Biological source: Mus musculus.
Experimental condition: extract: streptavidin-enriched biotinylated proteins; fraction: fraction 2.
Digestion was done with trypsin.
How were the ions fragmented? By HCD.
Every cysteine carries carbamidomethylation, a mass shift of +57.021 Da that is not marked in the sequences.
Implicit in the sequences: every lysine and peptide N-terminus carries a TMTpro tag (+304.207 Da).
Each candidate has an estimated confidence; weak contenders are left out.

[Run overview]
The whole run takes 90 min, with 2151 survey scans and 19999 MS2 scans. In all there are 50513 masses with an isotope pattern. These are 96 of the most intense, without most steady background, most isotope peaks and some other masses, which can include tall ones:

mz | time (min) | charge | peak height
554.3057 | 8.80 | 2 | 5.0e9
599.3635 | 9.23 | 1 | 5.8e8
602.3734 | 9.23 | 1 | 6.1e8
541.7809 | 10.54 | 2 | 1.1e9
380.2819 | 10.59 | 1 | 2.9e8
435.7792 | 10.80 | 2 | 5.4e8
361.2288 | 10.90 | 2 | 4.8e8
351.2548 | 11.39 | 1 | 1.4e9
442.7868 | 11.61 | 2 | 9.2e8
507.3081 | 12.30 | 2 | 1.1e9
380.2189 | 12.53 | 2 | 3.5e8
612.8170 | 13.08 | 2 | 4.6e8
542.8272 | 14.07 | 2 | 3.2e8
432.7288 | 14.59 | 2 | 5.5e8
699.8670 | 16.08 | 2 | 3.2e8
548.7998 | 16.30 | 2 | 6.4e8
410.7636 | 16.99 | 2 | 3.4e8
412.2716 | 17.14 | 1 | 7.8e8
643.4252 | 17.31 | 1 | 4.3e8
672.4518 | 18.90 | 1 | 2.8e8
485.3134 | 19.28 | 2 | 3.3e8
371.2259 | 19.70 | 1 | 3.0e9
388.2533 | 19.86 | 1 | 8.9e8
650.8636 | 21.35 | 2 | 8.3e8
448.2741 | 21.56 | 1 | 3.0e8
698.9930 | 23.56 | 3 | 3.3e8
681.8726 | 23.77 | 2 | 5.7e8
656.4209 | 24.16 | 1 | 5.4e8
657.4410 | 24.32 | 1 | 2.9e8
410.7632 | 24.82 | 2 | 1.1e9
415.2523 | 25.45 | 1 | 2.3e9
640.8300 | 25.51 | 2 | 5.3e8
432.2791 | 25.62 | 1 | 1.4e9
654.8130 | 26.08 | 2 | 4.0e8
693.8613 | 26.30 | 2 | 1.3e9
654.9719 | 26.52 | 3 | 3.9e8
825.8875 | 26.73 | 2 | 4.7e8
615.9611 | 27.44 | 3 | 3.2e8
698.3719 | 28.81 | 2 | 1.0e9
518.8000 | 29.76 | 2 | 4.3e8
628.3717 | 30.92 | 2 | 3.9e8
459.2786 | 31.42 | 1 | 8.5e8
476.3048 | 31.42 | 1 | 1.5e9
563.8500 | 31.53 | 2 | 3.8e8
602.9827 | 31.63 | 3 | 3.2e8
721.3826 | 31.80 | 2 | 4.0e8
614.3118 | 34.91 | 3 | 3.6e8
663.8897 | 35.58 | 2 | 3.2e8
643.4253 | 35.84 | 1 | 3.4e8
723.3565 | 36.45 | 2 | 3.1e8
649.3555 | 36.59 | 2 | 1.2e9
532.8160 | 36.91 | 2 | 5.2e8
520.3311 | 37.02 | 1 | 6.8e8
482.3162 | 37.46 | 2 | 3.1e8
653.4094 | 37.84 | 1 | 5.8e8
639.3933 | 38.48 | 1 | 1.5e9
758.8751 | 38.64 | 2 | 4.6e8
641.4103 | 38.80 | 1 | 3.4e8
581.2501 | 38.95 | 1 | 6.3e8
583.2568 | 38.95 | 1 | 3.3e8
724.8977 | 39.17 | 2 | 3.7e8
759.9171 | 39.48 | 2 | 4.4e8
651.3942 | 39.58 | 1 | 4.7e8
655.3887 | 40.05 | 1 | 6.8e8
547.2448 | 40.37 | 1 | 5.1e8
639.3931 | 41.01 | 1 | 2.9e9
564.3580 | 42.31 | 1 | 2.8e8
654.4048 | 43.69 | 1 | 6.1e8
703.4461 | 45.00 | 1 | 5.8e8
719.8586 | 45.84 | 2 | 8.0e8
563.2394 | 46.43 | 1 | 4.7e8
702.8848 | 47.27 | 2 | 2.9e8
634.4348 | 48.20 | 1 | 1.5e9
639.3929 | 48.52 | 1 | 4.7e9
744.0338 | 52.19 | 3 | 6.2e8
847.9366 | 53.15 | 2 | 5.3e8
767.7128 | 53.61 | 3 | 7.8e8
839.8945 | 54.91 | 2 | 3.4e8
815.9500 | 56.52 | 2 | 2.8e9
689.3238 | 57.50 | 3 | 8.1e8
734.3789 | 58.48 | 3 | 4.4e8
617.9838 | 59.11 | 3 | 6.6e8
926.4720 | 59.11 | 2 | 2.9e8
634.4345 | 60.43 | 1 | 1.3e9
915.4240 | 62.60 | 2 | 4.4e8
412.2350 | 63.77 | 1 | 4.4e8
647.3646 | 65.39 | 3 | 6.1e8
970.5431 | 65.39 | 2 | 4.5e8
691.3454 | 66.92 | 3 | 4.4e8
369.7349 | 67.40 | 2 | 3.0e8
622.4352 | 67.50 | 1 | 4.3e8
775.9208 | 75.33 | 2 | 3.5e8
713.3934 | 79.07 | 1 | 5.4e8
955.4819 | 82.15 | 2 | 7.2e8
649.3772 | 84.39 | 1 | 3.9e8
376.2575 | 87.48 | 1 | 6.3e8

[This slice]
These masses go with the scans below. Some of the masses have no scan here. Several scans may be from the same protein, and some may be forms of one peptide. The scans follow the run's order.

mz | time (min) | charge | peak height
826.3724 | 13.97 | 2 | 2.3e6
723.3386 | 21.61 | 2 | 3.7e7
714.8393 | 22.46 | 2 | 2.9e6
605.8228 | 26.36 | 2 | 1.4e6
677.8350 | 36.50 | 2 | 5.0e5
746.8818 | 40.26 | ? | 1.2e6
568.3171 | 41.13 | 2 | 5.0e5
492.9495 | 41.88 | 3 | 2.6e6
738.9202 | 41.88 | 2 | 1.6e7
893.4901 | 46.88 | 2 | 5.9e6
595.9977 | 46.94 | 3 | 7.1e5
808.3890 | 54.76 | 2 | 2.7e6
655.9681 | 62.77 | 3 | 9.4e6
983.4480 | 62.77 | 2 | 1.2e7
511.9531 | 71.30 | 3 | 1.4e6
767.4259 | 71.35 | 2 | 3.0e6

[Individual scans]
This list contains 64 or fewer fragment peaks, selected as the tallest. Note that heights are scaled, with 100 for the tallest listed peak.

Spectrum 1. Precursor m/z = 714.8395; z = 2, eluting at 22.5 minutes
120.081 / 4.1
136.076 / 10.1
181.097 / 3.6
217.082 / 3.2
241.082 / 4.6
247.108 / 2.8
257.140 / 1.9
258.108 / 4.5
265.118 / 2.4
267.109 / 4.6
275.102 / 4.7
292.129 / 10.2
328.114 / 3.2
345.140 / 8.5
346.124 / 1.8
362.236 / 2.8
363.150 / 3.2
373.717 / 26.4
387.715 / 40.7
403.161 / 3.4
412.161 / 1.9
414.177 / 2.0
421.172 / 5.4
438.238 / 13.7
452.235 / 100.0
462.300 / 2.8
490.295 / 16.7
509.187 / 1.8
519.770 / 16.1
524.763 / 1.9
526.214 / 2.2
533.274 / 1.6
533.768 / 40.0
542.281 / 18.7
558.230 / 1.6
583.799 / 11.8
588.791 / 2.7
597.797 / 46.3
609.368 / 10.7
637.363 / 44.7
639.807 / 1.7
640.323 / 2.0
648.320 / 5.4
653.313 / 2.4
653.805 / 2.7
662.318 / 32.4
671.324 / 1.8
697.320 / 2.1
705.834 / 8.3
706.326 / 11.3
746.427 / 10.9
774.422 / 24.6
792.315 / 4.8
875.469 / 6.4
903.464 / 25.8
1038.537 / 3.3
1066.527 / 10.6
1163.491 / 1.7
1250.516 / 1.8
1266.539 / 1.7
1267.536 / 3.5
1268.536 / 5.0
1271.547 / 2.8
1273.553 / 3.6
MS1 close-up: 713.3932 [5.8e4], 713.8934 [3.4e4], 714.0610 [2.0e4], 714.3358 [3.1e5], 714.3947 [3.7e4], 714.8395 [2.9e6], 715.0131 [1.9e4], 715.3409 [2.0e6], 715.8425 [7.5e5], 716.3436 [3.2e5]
Suggested sequence: GQFHEYQES
ID confidence: near certain
From: Ras-related protein Rab-5B (Rab5b, P61021) (or a close relative)
Annotation: 120.081 -> imm. F; 136.076 -> imm. Y; 217.082 -> y_2-H2O; 258.108 -> QE internal; 267.109 -> HE internal; 292.129 -> YQ internal; 345.140 -> y_3-H2O; 346.124 -> y_3-NH3; 362.236 -> b_1; 363.150 -> y_3; 387.715 -> b_4²⁺; 403.161 -> EYQ-H2O internal; 414.177 -> FHE internal; 421.172 -> EYQ internal; 452.235 -> b_5²⁺; 462.300 -> a_2; 490.295 -> b_2; 509.187 -> y_4-NH3; 524.763 -> b_6-H2O²⁺; 526.214 -> y_4; 533.768 -> b_6²⁺; 558.230 -> HEYQ internal; 588.791 -> b_7-H2O²⁺; 597.797 -> b_7²⁺; 609.368 -> a_3; 637.363 -> b_3; 653.313 -> b_8-H2O²⁺; 653.805 -> b_8-NH3²⁺; 662.318 -> b_8²⁺; 705.834 -> parent-H2O²⁺; 706.326 -> parent-NH3²⁺; 746.427 -> a_4; 774.422 -> b_4; 792.315 -> y_6; 875.469 -> a_5; 903.464 -> b_5; 1038.537 -> a_6; 1066.527 -> b_6

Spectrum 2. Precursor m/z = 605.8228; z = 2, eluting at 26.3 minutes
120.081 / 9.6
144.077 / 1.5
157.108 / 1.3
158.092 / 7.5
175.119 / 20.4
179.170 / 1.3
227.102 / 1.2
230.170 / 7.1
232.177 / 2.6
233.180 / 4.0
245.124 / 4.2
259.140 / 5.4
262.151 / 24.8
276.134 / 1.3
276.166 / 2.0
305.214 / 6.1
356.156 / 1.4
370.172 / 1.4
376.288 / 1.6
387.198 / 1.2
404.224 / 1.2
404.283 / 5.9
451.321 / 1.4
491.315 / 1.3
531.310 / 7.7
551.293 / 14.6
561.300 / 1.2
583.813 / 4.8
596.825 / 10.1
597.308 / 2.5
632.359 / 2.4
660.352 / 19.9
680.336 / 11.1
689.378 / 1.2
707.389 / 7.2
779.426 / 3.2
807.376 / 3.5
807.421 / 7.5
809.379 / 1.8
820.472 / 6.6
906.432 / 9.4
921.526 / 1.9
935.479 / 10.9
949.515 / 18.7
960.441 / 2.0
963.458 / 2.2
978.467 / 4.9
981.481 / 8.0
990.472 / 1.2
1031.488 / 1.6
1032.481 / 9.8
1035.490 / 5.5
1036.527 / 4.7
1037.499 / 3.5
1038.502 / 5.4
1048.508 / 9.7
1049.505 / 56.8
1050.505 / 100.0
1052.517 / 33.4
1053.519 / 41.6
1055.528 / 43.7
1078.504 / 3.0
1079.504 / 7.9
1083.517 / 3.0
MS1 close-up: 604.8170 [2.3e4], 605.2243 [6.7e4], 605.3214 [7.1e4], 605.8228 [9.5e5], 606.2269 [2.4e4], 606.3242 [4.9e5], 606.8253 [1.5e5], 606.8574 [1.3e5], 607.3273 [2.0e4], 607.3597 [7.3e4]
Suggested sequence: PEEFQTR
ID confidence: near certain
From: Catenin alpha-2 (Ctnna2, Q61301)
Annotation: 120.081 -> imm. F; 157.108 -> y_1-H2O; 158.092 -> y_1-NH3; 175.119 -> y_1; 259.140 -> y_2-NH3; 276.166 -> y_2; 305.214 -> intact tag; 387.198 -> y_3-NH3; 404.224 -> y_3; 531.310 -> b_2; 551.293 -> y_4; 597.308 -> parent-NH3²⁺; 632.359 -> a_3; 660.352 -> b_3; 680.336 -> y_5; 779.426 -> a_4; 807.421 -> b_4; 809.379 -> y_6; 935.479 -> b_5; 1036.527 -> b_6

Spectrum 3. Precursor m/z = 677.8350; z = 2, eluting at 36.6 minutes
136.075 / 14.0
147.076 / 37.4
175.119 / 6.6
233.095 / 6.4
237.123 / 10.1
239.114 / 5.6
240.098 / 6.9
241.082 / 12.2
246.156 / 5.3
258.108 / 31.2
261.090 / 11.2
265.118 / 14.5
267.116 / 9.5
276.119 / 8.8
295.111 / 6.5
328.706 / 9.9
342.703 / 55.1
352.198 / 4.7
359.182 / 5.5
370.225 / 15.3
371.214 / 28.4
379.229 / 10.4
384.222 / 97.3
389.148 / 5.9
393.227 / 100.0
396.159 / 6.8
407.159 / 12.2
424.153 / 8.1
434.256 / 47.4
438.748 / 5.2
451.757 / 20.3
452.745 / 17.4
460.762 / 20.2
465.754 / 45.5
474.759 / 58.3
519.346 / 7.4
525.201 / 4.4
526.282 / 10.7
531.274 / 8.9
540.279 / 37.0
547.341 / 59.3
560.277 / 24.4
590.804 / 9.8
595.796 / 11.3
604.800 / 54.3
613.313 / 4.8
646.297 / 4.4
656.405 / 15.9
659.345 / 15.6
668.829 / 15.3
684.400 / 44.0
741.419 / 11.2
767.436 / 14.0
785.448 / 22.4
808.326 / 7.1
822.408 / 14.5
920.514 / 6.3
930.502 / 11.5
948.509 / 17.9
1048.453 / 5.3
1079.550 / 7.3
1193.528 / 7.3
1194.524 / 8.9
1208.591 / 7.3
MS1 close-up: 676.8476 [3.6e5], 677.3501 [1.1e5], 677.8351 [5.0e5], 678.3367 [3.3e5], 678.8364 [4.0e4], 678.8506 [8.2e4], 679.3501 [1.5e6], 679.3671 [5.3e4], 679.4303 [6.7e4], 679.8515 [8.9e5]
Suggested sequence: EIHTYMEQ
ID confidence: near certain
From: Nesprin-1 (Syne1, Q6ZWR6)
Annotation: 136.075 -> imm. Y; 147.076 -> y_1; 233.095 -> ME-CO internal; 237.123 -> TY-CO internal; 239.114 -> HT internal; 258.108 -> y_2-H2O; 261.090 -> ME internal; 265.118 -> TY internal; 267.116 -> YM-CO internal; 276.119 -> y_2; 295.111 -> YM internal; 352.198 -> IHT internal; 384.222 -> b_4-H2O²⁺; 389.148 -> y_3-H2O; 393.227 -> b_4²⁺; 396.159 -> y_6-NH3²⁺; 407.159 -> y_3; 424.153 -> YME internal; 434.256 -> b_1; 465.754 -> b_5-H2O²⁺; 474.759 -> b_5²⁺; 519.346 -> a_2; 525.201 -> TYME internal; 531.274 -> b_6-H2O²⁺; 540.279 -> b_6²⁺; 547.341 -> b_2; 595.796 -> b_7-H2O²⁺; 604.800 -> b_7²⁺; 656.405 -> a_3; 668.829 -> parent-H2O²⁺; 684.400 -> b_3; 767.436 -> b_4-H2O; 785.448 -> b_4; 808.326 -> y_6; 920.514 -> a_5; 930.502 -> b_5-H2O; 948.509 -> b_5; 1079.550 -> b_6; 1208.591 -> b_7

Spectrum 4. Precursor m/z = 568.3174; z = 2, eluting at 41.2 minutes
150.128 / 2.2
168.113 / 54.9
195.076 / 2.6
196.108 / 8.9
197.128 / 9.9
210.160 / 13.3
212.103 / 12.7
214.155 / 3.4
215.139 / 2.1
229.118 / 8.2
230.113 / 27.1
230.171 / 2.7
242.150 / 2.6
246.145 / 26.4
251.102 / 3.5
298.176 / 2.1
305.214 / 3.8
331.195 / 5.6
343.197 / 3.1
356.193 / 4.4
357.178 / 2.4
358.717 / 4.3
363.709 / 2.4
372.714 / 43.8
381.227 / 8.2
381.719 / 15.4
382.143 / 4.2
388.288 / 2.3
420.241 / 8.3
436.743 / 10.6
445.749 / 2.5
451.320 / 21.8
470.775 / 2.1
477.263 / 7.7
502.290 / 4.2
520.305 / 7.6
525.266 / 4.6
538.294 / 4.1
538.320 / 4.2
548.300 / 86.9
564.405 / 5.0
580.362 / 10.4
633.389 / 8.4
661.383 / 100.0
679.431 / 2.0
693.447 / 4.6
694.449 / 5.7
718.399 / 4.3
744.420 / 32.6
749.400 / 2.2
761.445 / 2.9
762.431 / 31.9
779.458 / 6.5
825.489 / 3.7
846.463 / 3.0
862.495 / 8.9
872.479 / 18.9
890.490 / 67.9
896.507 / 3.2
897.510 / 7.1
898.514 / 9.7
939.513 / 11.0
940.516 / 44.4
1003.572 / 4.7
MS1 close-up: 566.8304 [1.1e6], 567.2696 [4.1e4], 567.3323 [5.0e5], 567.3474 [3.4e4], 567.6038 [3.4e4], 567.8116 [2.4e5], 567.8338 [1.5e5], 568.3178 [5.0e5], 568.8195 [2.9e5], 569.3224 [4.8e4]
Suggested sequence: DGALTQLN
ID confidence: near certain
From: NADPH--cytochrome P450 reductase (Por, P37040)
Annotation: 197.128 -> LT-H2O internal; 212.103 -> TQ-H2O internal; 214.155 -> QL-CO internal; 215.139 -> LT internal; 229.118 -> y_2-NH3; 230.113 -> TQ internal; 242.150 -> QL internal; 246.145 -> y_2; 305.214 -> intact tag; 343.197 -> LTQ internal; 356.193 -> y_3-H2O; 357.178 -> y_3-NH3; 420.241 -> b_1; 477.263 -> b_2; 520.305 -> a_3; 548.300 -> b_3; 633.389 -> a_4; 661.383 -> b_4; 744.420 -> b_5-H2O; 762.431 -> b_5; 862.495 -> a_6; 872.479 -> b_6-H2O; 890.490 -> b_6; 1003.572 -> b_7

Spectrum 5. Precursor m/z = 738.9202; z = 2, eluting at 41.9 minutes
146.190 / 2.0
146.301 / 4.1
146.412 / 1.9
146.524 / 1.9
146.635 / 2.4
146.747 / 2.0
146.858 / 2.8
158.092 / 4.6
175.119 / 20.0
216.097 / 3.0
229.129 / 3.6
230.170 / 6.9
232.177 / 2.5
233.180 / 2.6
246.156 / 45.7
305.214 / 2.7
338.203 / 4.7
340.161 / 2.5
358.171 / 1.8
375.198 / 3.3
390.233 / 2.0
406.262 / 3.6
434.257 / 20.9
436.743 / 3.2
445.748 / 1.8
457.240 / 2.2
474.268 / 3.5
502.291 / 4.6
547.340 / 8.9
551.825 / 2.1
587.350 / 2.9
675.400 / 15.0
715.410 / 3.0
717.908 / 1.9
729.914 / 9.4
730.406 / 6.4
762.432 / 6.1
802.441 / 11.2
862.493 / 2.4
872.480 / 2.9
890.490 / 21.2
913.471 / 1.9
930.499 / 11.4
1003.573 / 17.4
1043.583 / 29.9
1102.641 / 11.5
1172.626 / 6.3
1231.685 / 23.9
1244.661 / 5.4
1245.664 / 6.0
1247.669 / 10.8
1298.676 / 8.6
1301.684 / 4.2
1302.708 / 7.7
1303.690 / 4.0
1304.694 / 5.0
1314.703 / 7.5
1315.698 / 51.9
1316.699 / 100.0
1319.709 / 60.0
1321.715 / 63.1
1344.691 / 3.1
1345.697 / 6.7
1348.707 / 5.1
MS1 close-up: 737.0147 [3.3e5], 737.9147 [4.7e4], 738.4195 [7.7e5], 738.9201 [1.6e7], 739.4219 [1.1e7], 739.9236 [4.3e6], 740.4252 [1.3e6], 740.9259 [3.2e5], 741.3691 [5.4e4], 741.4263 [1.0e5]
Suggested sequence: ELQSQIVEAR
ID confidence: near certain
From: Dolichol-phosphate mannosyltransferase subunit 3 (Dpm3, Q9D1Q4)
Annotation: 158.092 -> y_1-NH3; 175.119 -> y_1; 216.097 -> QS internal; 229.129 -> y_2-NH3; 246.156 -> y_2; 305.214 -> intact tag; 358.171 -> y_3-NH3; 375.198 -> y_3; 406.262 -> a_1; 434.257 -> b_1; 457.240 -> y_4-NH3; 474.268 -> y_4; 547.340 -> b_2; 587.350 -> y_5; 675.400 -> b_3; 715.410 -> y_6; 729.914 -> parent-H2O²⁺; 730.406 -> parent-NH3²⁺; 762.432 -> b_4; 802.441 -> y_7; 862.493 -> a_5; 872.480 -> b_5-H2O; 890.490 -> b_5; 913.471 -> y_8-NH3; 930.499 -> y_8; 1003.573 -> b_6; 1043.583 -> y_9; 1102.641 -> b_7; 1231.685 -> b_8

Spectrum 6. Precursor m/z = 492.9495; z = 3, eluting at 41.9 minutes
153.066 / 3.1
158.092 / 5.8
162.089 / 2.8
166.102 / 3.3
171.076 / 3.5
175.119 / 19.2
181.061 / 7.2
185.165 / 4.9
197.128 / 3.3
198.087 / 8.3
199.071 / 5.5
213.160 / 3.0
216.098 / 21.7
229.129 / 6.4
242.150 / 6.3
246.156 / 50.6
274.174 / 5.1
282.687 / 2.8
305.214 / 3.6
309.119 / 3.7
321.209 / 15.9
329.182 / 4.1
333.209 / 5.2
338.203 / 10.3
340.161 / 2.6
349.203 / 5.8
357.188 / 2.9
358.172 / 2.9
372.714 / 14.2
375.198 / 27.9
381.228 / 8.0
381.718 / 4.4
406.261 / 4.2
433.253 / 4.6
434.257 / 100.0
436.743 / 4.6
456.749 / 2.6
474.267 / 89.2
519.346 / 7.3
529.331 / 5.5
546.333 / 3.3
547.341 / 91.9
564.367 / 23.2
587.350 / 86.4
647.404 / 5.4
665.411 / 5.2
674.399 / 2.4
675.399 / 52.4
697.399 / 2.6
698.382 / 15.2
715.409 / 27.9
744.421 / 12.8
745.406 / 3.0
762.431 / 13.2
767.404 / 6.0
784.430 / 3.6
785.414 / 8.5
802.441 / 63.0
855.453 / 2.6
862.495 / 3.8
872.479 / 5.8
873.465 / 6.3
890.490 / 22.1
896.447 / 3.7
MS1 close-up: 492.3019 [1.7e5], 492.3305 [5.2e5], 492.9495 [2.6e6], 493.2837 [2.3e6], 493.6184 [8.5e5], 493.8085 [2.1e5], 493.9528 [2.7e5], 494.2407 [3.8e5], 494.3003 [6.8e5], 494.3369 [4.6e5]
Same neutral mass as scan 5, in a different charge state and at about the same time. The peaks in common include that scan's b_5, y_1, y_2, y_3, y_4, y_5, y_6 and y_7.
Suggested sequence: ELQSQIVEAR
ID confidence: near certain
From: Dolichol-phosphate mannosyltransferase subunit 3 (Dpm3, Q9D1Q4)
Annotation: 158.092 -> y_1-NH3; 175.119 -> y_1; 185.165 -> IV-CO internal; 198.087 -> QS-H2O internal; 213.160 -> IV internal; 216.098 -> QS internal; 229.129 -> y_2-NH3; 242.150 -> LQ internal; 246.156 -> y_2; 305.214 -> intact tag; 329.182 -> LQS internal; 349.203 -> y_6-H2O²⁺; 357.188 -> y_3-H2O; 358.172 -> y_3-NH3; 375.198 -> y_3; 406.261 -> a_1; 434.257 -> b_1; 456.749 -> y_8-H2O²⁺; 474.267 -> y_4; 519.346 -> a_2; 529.331 -> b_2-H2O; 547.341 -> b_2; 587.350 -> y_5; 647.404 -> a_3; 675.399 -> b_3; 697.399 -> y_6-H2O; 698.382 -> y_6-NH3; 715.409 -> y_6; 744.421 -> b_4-H2O; 745.406 -> b_4-NH3; 762.431 -> b_4; 784.430 -> y_7-H2O; 785.414 -> y_7-NH3; 802.441 -> y_7; 862.495 -> a_5; 872.479 -> b_5-H2O; 873.465 -> b_5-NH3; 890.490 -> b_5

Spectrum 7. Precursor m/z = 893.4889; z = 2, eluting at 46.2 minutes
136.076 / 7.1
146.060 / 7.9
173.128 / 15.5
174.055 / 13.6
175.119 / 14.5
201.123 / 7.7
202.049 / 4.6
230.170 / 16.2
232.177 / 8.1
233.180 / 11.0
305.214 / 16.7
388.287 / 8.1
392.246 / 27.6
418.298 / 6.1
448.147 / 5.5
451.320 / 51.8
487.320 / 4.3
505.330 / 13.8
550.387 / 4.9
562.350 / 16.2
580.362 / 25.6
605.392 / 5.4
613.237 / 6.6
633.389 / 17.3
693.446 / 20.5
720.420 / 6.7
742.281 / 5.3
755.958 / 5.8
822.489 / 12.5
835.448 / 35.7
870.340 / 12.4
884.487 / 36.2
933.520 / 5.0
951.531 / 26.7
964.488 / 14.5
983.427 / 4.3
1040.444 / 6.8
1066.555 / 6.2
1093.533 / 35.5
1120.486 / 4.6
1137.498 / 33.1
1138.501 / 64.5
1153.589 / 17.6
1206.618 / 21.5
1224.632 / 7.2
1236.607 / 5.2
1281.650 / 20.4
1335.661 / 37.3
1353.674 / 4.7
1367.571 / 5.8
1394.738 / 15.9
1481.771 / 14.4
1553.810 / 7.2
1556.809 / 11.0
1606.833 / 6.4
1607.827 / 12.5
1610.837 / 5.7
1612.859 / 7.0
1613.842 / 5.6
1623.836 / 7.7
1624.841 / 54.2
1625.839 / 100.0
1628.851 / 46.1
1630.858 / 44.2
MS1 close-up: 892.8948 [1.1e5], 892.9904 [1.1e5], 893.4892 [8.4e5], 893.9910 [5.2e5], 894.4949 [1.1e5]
Suggested sequence: SLGASDEEIEK
ID confidence: near certain
From: Tyrosine 3-monooxygenase (Th, P24529)
Annotation: 305.214 -> intact tag; 392.246 -> b_1; 451.320 -> y_1; 487.320 -> b_2-H2O; 505.330 -> b_2; 562.350 -> b_3; 580.362 -> y_2; 605.392 -> a_4; 633.389 -> b_4; 693.446 -> y_3; 720.420 -> b_5; 822.489 -> y_4; 835.448 -> b_6; 884.487 -> parent-H2O²⁺; 933.520 -> y_5-H2O; 951.531 -> y_5; 964.488 -> b_7; 1066.555 -> y_6; 1093.533 -> b_8; 1153.589 -> y_7; 1206.618 -> b_9; 1224.632 -> y_8; 1281.650 -> y_9; 1335.661 -> b_10; 1394.738 -> y_10

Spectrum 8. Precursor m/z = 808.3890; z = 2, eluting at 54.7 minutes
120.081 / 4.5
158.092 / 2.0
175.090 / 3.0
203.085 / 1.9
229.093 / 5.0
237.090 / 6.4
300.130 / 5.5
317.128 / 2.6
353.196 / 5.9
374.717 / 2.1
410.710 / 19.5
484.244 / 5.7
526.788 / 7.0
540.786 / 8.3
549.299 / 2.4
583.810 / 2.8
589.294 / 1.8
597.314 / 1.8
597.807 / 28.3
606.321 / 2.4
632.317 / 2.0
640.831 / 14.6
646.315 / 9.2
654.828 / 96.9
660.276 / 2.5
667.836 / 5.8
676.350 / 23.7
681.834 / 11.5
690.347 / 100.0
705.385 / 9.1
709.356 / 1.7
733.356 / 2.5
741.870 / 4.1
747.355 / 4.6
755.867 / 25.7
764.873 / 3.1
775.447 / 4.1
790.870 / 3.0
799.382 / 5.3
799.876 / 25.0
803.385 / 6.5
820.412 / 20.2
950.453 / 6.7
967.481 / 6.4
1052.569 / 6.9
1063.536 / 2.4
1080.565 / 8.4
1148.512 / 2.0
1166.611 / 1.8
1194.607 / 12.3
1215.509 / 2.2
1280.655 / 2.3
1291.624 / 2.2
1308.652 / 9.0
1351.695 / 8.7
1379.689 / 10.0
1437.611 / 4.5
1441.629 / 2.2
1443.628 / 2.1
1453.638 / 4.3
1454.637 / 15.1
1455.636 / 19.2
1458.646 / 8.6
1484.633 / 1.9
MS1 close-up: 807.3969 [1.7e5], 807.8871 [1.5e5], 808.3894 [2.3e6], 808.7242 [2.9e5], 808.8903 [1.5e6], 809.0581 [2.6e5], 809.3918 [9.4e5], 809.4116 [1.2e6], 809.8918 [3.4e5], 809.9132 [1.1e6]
Suggested sequence: REDDFLNNAMS
ID confidence: near certain
From: ADP-ribosylation factor GTPase-activating protein 1 (Arfgap1, Q9EPJ9)
Annotation: 120.081 -> imm. F; 175.090 -> AM-CO internal; 203.085 -> AM internal; 229.093 -> NN internal; 237.090 -> y_2; 300.130 -> NNA internal; 317.128 -> NAM internal; 484.244 -> b_5²⁺; 540.786 -> b_6²⁺; 589.294 -> b_7-NH3²⁺; 597.807 -> b_7²⁺; 646.315 -> b_8-NH3²⁺; 654.828 -> b_8²⁺; 681.834 -> b_9-NH3²⁺; 690.347 -> b_9²⁺; 705.385 -> b_3; 747.355 -> b_10-NH3²⁺; 755.867 -> b_10²⁺; 799.382 -> parent-H2O²⁺; 799.876 -> parent-NH3²⁺; 803.385 -> b_4-NH3; 820.412 -> b_4; 950.453 -> b_5-NH3; 967.481 -> b_5; 1052.569 -> a_6; 1063.536 -> b_6-NH3; 1080.565 -> b_6; 1166.611 -> a_7; 1194.607 -> b_7; 1280.655 -> a_8; 1291.624 -> b_8-NH3; 1308.652 -> b_8; 1351.695 -> a_9; 1379.689 -> b_9

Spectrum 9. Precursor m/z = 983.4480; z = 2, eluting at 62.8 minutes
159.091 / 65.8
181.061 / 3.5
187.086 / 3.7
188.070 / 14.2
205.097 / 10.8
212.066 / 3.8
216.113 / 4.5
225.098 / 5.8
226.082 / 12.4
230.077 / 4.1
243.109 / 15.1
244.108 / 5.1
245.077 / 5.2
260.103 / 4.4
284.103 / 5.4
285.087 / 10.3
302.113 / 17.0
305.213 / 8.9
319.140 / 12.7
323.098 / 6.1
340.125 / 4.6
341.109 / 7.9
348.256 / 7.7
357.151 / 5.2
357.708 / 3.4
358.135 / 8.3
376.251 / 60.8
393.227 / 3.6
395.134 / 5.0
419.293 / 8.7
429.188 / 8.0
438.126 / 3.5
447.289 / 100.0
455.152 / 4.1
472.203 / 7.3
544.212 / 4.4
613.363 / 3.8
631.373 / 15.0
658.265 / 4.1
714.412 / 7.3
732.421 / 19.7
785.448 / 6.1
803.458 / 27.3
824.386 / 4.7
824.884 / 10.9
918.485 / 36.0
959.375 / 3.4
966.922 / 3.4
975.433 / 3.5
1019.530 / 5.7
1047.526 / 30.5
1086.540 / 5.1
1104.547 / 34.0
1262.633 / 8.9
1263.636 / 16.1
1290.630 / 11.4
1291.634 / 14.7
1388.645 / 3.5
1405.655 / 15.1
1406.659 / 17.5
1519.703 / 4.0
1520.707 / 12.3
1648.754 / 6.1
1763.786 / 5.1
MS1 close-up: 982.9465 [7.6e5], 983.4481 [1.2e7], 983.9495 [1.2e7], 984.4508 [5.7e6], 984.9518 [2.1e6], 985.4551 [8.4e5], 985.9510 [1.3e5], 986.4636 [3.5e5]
Suggested sequence: AAPSTADEGWDNQNW
ID confidence: near certain
From: ADP-ribosylation factor GTPase-activating protein 1 (Arfgap1, Q9EPJ9)
Annotation: 159.091 -> imm. W; 187.086 -> y_1-H2O; 205.097 -> y_1; 216.113 -> GW-CO internal; 230.077 -> DN internal; 243.109 -> NQ internal; 244.108 -> GW internal; 245.077 -> DE internal; 302.113 -> y_2-NH3; 305.213 -> intact tag; 319.140 -> y_2; 348.256 -> a_1; 357.151 -> NQN internal; 358.135 -> DNQ internal; 376.251 -> b_1; 419.293 -> a_2; 429.188 -> y_3-H2O; 447.289 -> b_2; 472.203 -> PSTAD internal; 544.212 -> y_4-NH3; 613.363 -> b_4-H2O; 631.373 -> b_4; 714.412 -> b_5-H2O; 732.421 -> b_5; 785.448 -> b_6-H2O; 803.458 -> b_6; 918.485 -> b_7; 1019.530 -> a_8; 1047.526 -> b_8; 1086.540 -> b_9-H2O; 1104.547 -> b_9; 1262.633 -> a_10; 1290.630 -> b_10; 1291.634 -> b_10 13C; 1405.655 -> b_11; 1406.659 -> b_11 13C; 1519.703 -> b_12

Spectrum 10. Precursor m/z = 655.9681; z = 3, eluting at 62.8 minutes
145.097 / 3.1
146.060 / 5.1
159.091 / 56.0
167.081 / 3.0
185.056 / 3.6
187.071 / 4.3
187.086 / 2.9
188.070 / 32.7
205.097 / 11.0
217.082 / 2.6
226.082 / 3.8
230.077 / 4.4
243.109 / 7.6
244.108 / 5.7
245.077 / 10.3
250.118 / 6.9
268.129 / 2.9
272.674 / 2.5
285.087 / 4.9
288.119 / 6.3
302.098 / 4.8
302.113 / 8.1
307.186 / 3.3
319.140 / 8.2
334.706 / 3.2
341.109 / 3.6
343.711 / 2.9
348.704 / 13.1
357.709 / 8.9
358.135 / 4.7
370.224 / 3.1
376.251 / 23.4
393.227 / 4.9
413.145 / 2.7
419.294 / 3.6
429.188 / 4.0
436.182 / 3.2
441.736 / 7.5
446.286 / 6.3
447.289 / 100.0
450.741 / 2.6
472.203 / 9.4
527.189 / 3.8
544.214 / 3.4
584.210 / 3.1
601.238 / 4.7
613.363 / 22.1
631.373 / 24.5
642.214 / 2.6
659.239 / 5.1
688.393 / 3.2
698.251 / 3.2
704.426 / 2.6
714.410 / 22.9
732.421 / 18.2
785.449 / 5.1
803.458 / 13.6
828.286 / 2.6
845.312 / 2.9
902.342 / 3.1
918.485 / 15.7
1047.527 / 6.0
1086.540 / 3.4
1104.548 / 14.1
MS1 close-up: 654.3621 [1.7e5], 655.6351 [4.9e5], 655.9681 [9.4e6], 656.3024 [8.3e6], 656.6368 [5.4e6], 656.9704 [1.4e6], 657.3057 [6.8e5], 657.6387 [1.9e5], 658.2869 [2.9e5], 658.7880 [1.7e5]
The same neutral mass as scan 9, at another charge and at about the same time. Recurring here: scan 9's b_4, b_5, b_6, b_7, b_8, b_9, y_1 and y_2.
Suggested sequence: AAPSTADEGWDNQNW
ID confidence: near certain
From: ADP-ribosylation factor GTPase-activating protein 1 (Arfgap1, Q9EPJ9)
Annotation: 159.091 -> imm. W; 187.071 -> AD internal; 187.086 -> y_1-H2O; 205.097 -> y_1; 217.082 -> DE-CO internal; 230.077 -> DN internal; 243.109 -> NQ internal; 244.108 -> GW internal; 245.077 -> DE internal; 288.119 -> TAD internal; 302.098 -> DEG internal; 302.113 -> y_2-NH3; 319.140 -> y_2; 358.135 -> DNQ internal; 376.251 -> b_1; 419.294 -> a_2; 429.188 -> y_3-H2O; 447.289 -> b_2; 472.203 -> PSTAD internal; 544.214 -> y_4-NH3; 613.363 -> b_4-H2O; 631.373 -> b_4; 659.239 -> y_5-NH3; 704.426 -> a_5; 714.410 -> b_5-H2O; 732.421 -> b_5; 785.449 -> b_6-H2O; 803.458 -> b_6; 902.342 -> y_7-NH3; 918.485 -> b_7; 1047.527 -> b_8; 1086.540 -> b_9-H2O; 1104.548 -> b_9

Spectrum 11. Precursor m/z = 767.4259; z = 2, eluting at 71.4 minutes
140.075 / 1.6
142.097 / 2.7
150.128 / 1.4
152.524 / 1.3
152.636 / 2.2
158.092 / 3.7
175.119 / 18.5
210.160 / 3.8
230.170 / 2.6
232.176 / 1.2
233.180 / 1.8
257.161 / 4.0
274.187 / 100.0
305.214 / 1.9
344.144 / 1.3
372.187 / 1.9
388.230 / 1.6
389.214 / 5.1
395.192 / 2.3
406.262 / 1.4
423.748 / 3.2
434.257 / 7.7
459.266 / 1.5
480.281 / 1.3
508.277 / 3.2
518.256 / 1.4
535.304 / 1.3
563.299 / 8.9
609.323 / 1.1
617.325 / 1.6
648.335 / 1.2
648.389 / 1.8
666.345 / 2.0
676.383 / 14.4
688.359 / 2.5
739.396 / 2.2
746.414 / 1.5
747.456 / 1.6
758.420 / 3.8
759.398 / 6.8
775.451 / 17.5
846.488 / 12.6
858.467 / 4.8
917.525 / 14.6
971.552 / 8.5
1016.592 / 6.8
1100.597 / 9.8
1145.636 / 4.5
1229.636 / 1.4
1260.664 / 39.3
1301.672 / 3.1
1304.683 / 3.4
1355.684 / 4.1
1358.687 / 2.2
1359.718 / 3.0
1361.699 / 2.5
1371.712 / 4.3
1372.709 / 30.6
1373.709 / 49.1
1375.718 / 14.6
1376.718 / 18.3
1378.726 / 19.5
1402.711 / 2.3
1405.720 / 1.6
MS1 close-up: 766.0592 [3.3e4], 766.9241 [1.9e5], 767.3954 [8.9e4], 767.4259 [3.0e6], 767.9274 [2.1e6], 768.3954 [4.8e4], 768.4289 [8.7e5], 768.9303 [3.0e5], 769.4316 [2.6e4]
Suggested sequence: EELVAAVEDVR
ID confidence: near certain
From: Catenin alpha-2 (Ctnna2, Q61301)
Annotation: 158.092 -> y_1-NH3; 175.119 -> y_1; 257.161 -> y_2-NH3; 274.187 -> y_2; 305.214 -> intact tag; 344.144 -> VED internal; 372.187 -> y_3-NH3; 389.214 -> y_3; 406.262 -> a_1; 434.257 -> b_1; 518.256 -> y_4; 535.304 -> a_2; 563.299 -> b_2; 617.325 -> y_5; 648.389 -> a_3; 676.383 -> b_3; 688.359 -> y_6; 747.456 -> a_4; 758.420 -> parent-H2O²⁺; 759.398 -> y_7; 775.451 -> b_4; 846.488 -> b_5; 858.467 -> y_8; 917.525 -> b_6; 971.552 -> y_9; 1016.592 -> b_7; 1100.597 -> y_10; 1145.636 -> b_8; 1260.664 -> b_9

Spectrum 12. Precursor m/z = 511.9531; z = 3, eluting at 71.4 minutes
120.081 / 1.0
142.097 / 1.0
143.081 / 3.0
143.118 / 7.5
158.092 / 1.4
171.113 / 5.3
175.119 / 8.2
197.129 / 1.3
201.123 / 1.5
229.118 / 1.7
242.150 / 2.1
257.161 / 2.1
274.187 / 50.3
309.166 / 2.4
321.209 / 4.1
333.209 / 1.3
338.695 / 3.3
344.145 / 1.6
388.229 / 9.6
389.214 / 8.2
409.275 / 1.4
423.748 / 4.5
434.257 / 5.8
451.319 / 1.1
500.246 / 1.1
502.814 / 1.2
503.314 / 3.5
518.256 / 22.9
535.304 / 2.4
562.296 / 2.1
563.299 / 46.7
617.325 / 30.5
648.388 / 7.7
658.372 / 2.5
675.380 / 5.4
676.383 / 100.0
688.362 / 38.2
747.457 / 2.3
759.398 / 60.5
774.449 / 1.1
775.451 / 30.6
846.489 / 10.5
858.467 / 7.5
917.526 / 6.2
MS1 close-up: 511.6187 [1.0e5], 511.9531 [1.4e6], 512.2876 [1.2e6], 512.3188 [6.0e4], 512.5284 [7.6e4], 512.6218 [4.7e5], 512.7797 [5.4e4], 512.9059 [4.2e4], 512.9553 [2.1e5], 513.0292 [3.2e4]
The same neutral mass as scan 11, at another charge and at about the same time. Recurring here: that scan's y_1, y_2, y_3, y_4, y_5, y_6, y_7 and y_8.
Suggested sequence: EELVAAVEDVR
ID confidence: near certain
From: Catenin alpha-2 (Ctnna2, Q61301)
Annotation: 143.081 -> AA internal; 143.118 -> VA-CO internal; 158.092 -> y_1-NH3; 171.113 -> VA internal; 175.119 -> y_1; 201.123 -> VE-CO internal; 229.118 -> VE internal; 242.150 -> VAA internal; 257.161 -> y_2-NH3; 274.187 -> y_2; 309.166 -> y_5²⁺; 344.145 -> VED internal; 389.214 -> y_3; 434.257 -> b_1; 500.246 -> y_4-H2O; 518.256 -> y_4; 535.304 -> a_2; 563.299 -> b_2; 617.325 -> y_5; 648.388 -> a_3; 658.372 -> b_3-H2O; 676.383 -> b_3; 688.362 -> y_6; 747.457 -> a_4; 759.398 -> y_7; 775.451 -> b_4; 846.489 -> b_5; 858.467 -> y_8; 917.526 -> b_6

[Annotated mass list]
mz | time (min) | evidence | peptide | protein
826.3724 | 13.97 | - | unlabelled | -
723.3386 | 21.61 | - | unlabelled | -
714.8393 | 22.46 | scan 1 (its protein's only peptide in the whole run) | GQFHEYQES | Rab5b (or a close relative) (rests on one peptide)
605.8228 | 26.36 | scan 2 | PEEFQTR | Ctnna2
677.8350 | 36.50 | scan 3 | EIHTYMEQ | Syne1
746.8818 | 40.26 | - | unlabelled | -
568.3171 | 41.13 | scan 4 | DGALTQLN | Por
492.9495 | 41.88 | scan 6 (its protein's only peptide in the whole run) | ELQSQIVEAR | Dpm3 (rests on one peptide)
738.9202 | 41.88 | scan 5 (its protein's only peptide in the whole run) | ELQSQIVEAR | Dpm3 (rests on one peptide)
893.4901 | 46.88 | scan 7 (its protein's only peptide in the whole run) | SLGASDEEIEK | Th (rests on one peptide)
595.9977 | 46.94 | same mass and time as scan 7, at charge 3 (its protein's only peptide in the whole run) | SLGASDEEIEK | Th (rests on one peptide)
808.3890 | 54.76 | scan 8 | REDDFLNNAMS | Arfgap1
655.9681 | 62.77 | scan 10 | AAPSTADEGWDNQNW | Arfgap1
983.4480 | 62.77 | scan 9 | AAPSTADEGWDNQNW | Arfgap1
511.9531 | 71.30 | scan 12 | EELVAAVEDVR | Ctnna2
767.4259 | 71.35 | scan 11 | EELVAAVEDVR | Ctnna2

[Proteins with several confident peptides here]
- Scans 2, 11 and 12: 2 peptides of Catenin alpha-2 (Ctnna2, Q61301). These scans cover residues 87-97 and 922-928 of its 953 residues.
- Scans 8, 9 and 10: 2 peptides of ADP-ribosylation factor GTPase-activating protein 1 (Arfgap1, Q9EPJ9). These scans cover residues 195-205 and 400-414 of its 414 residues.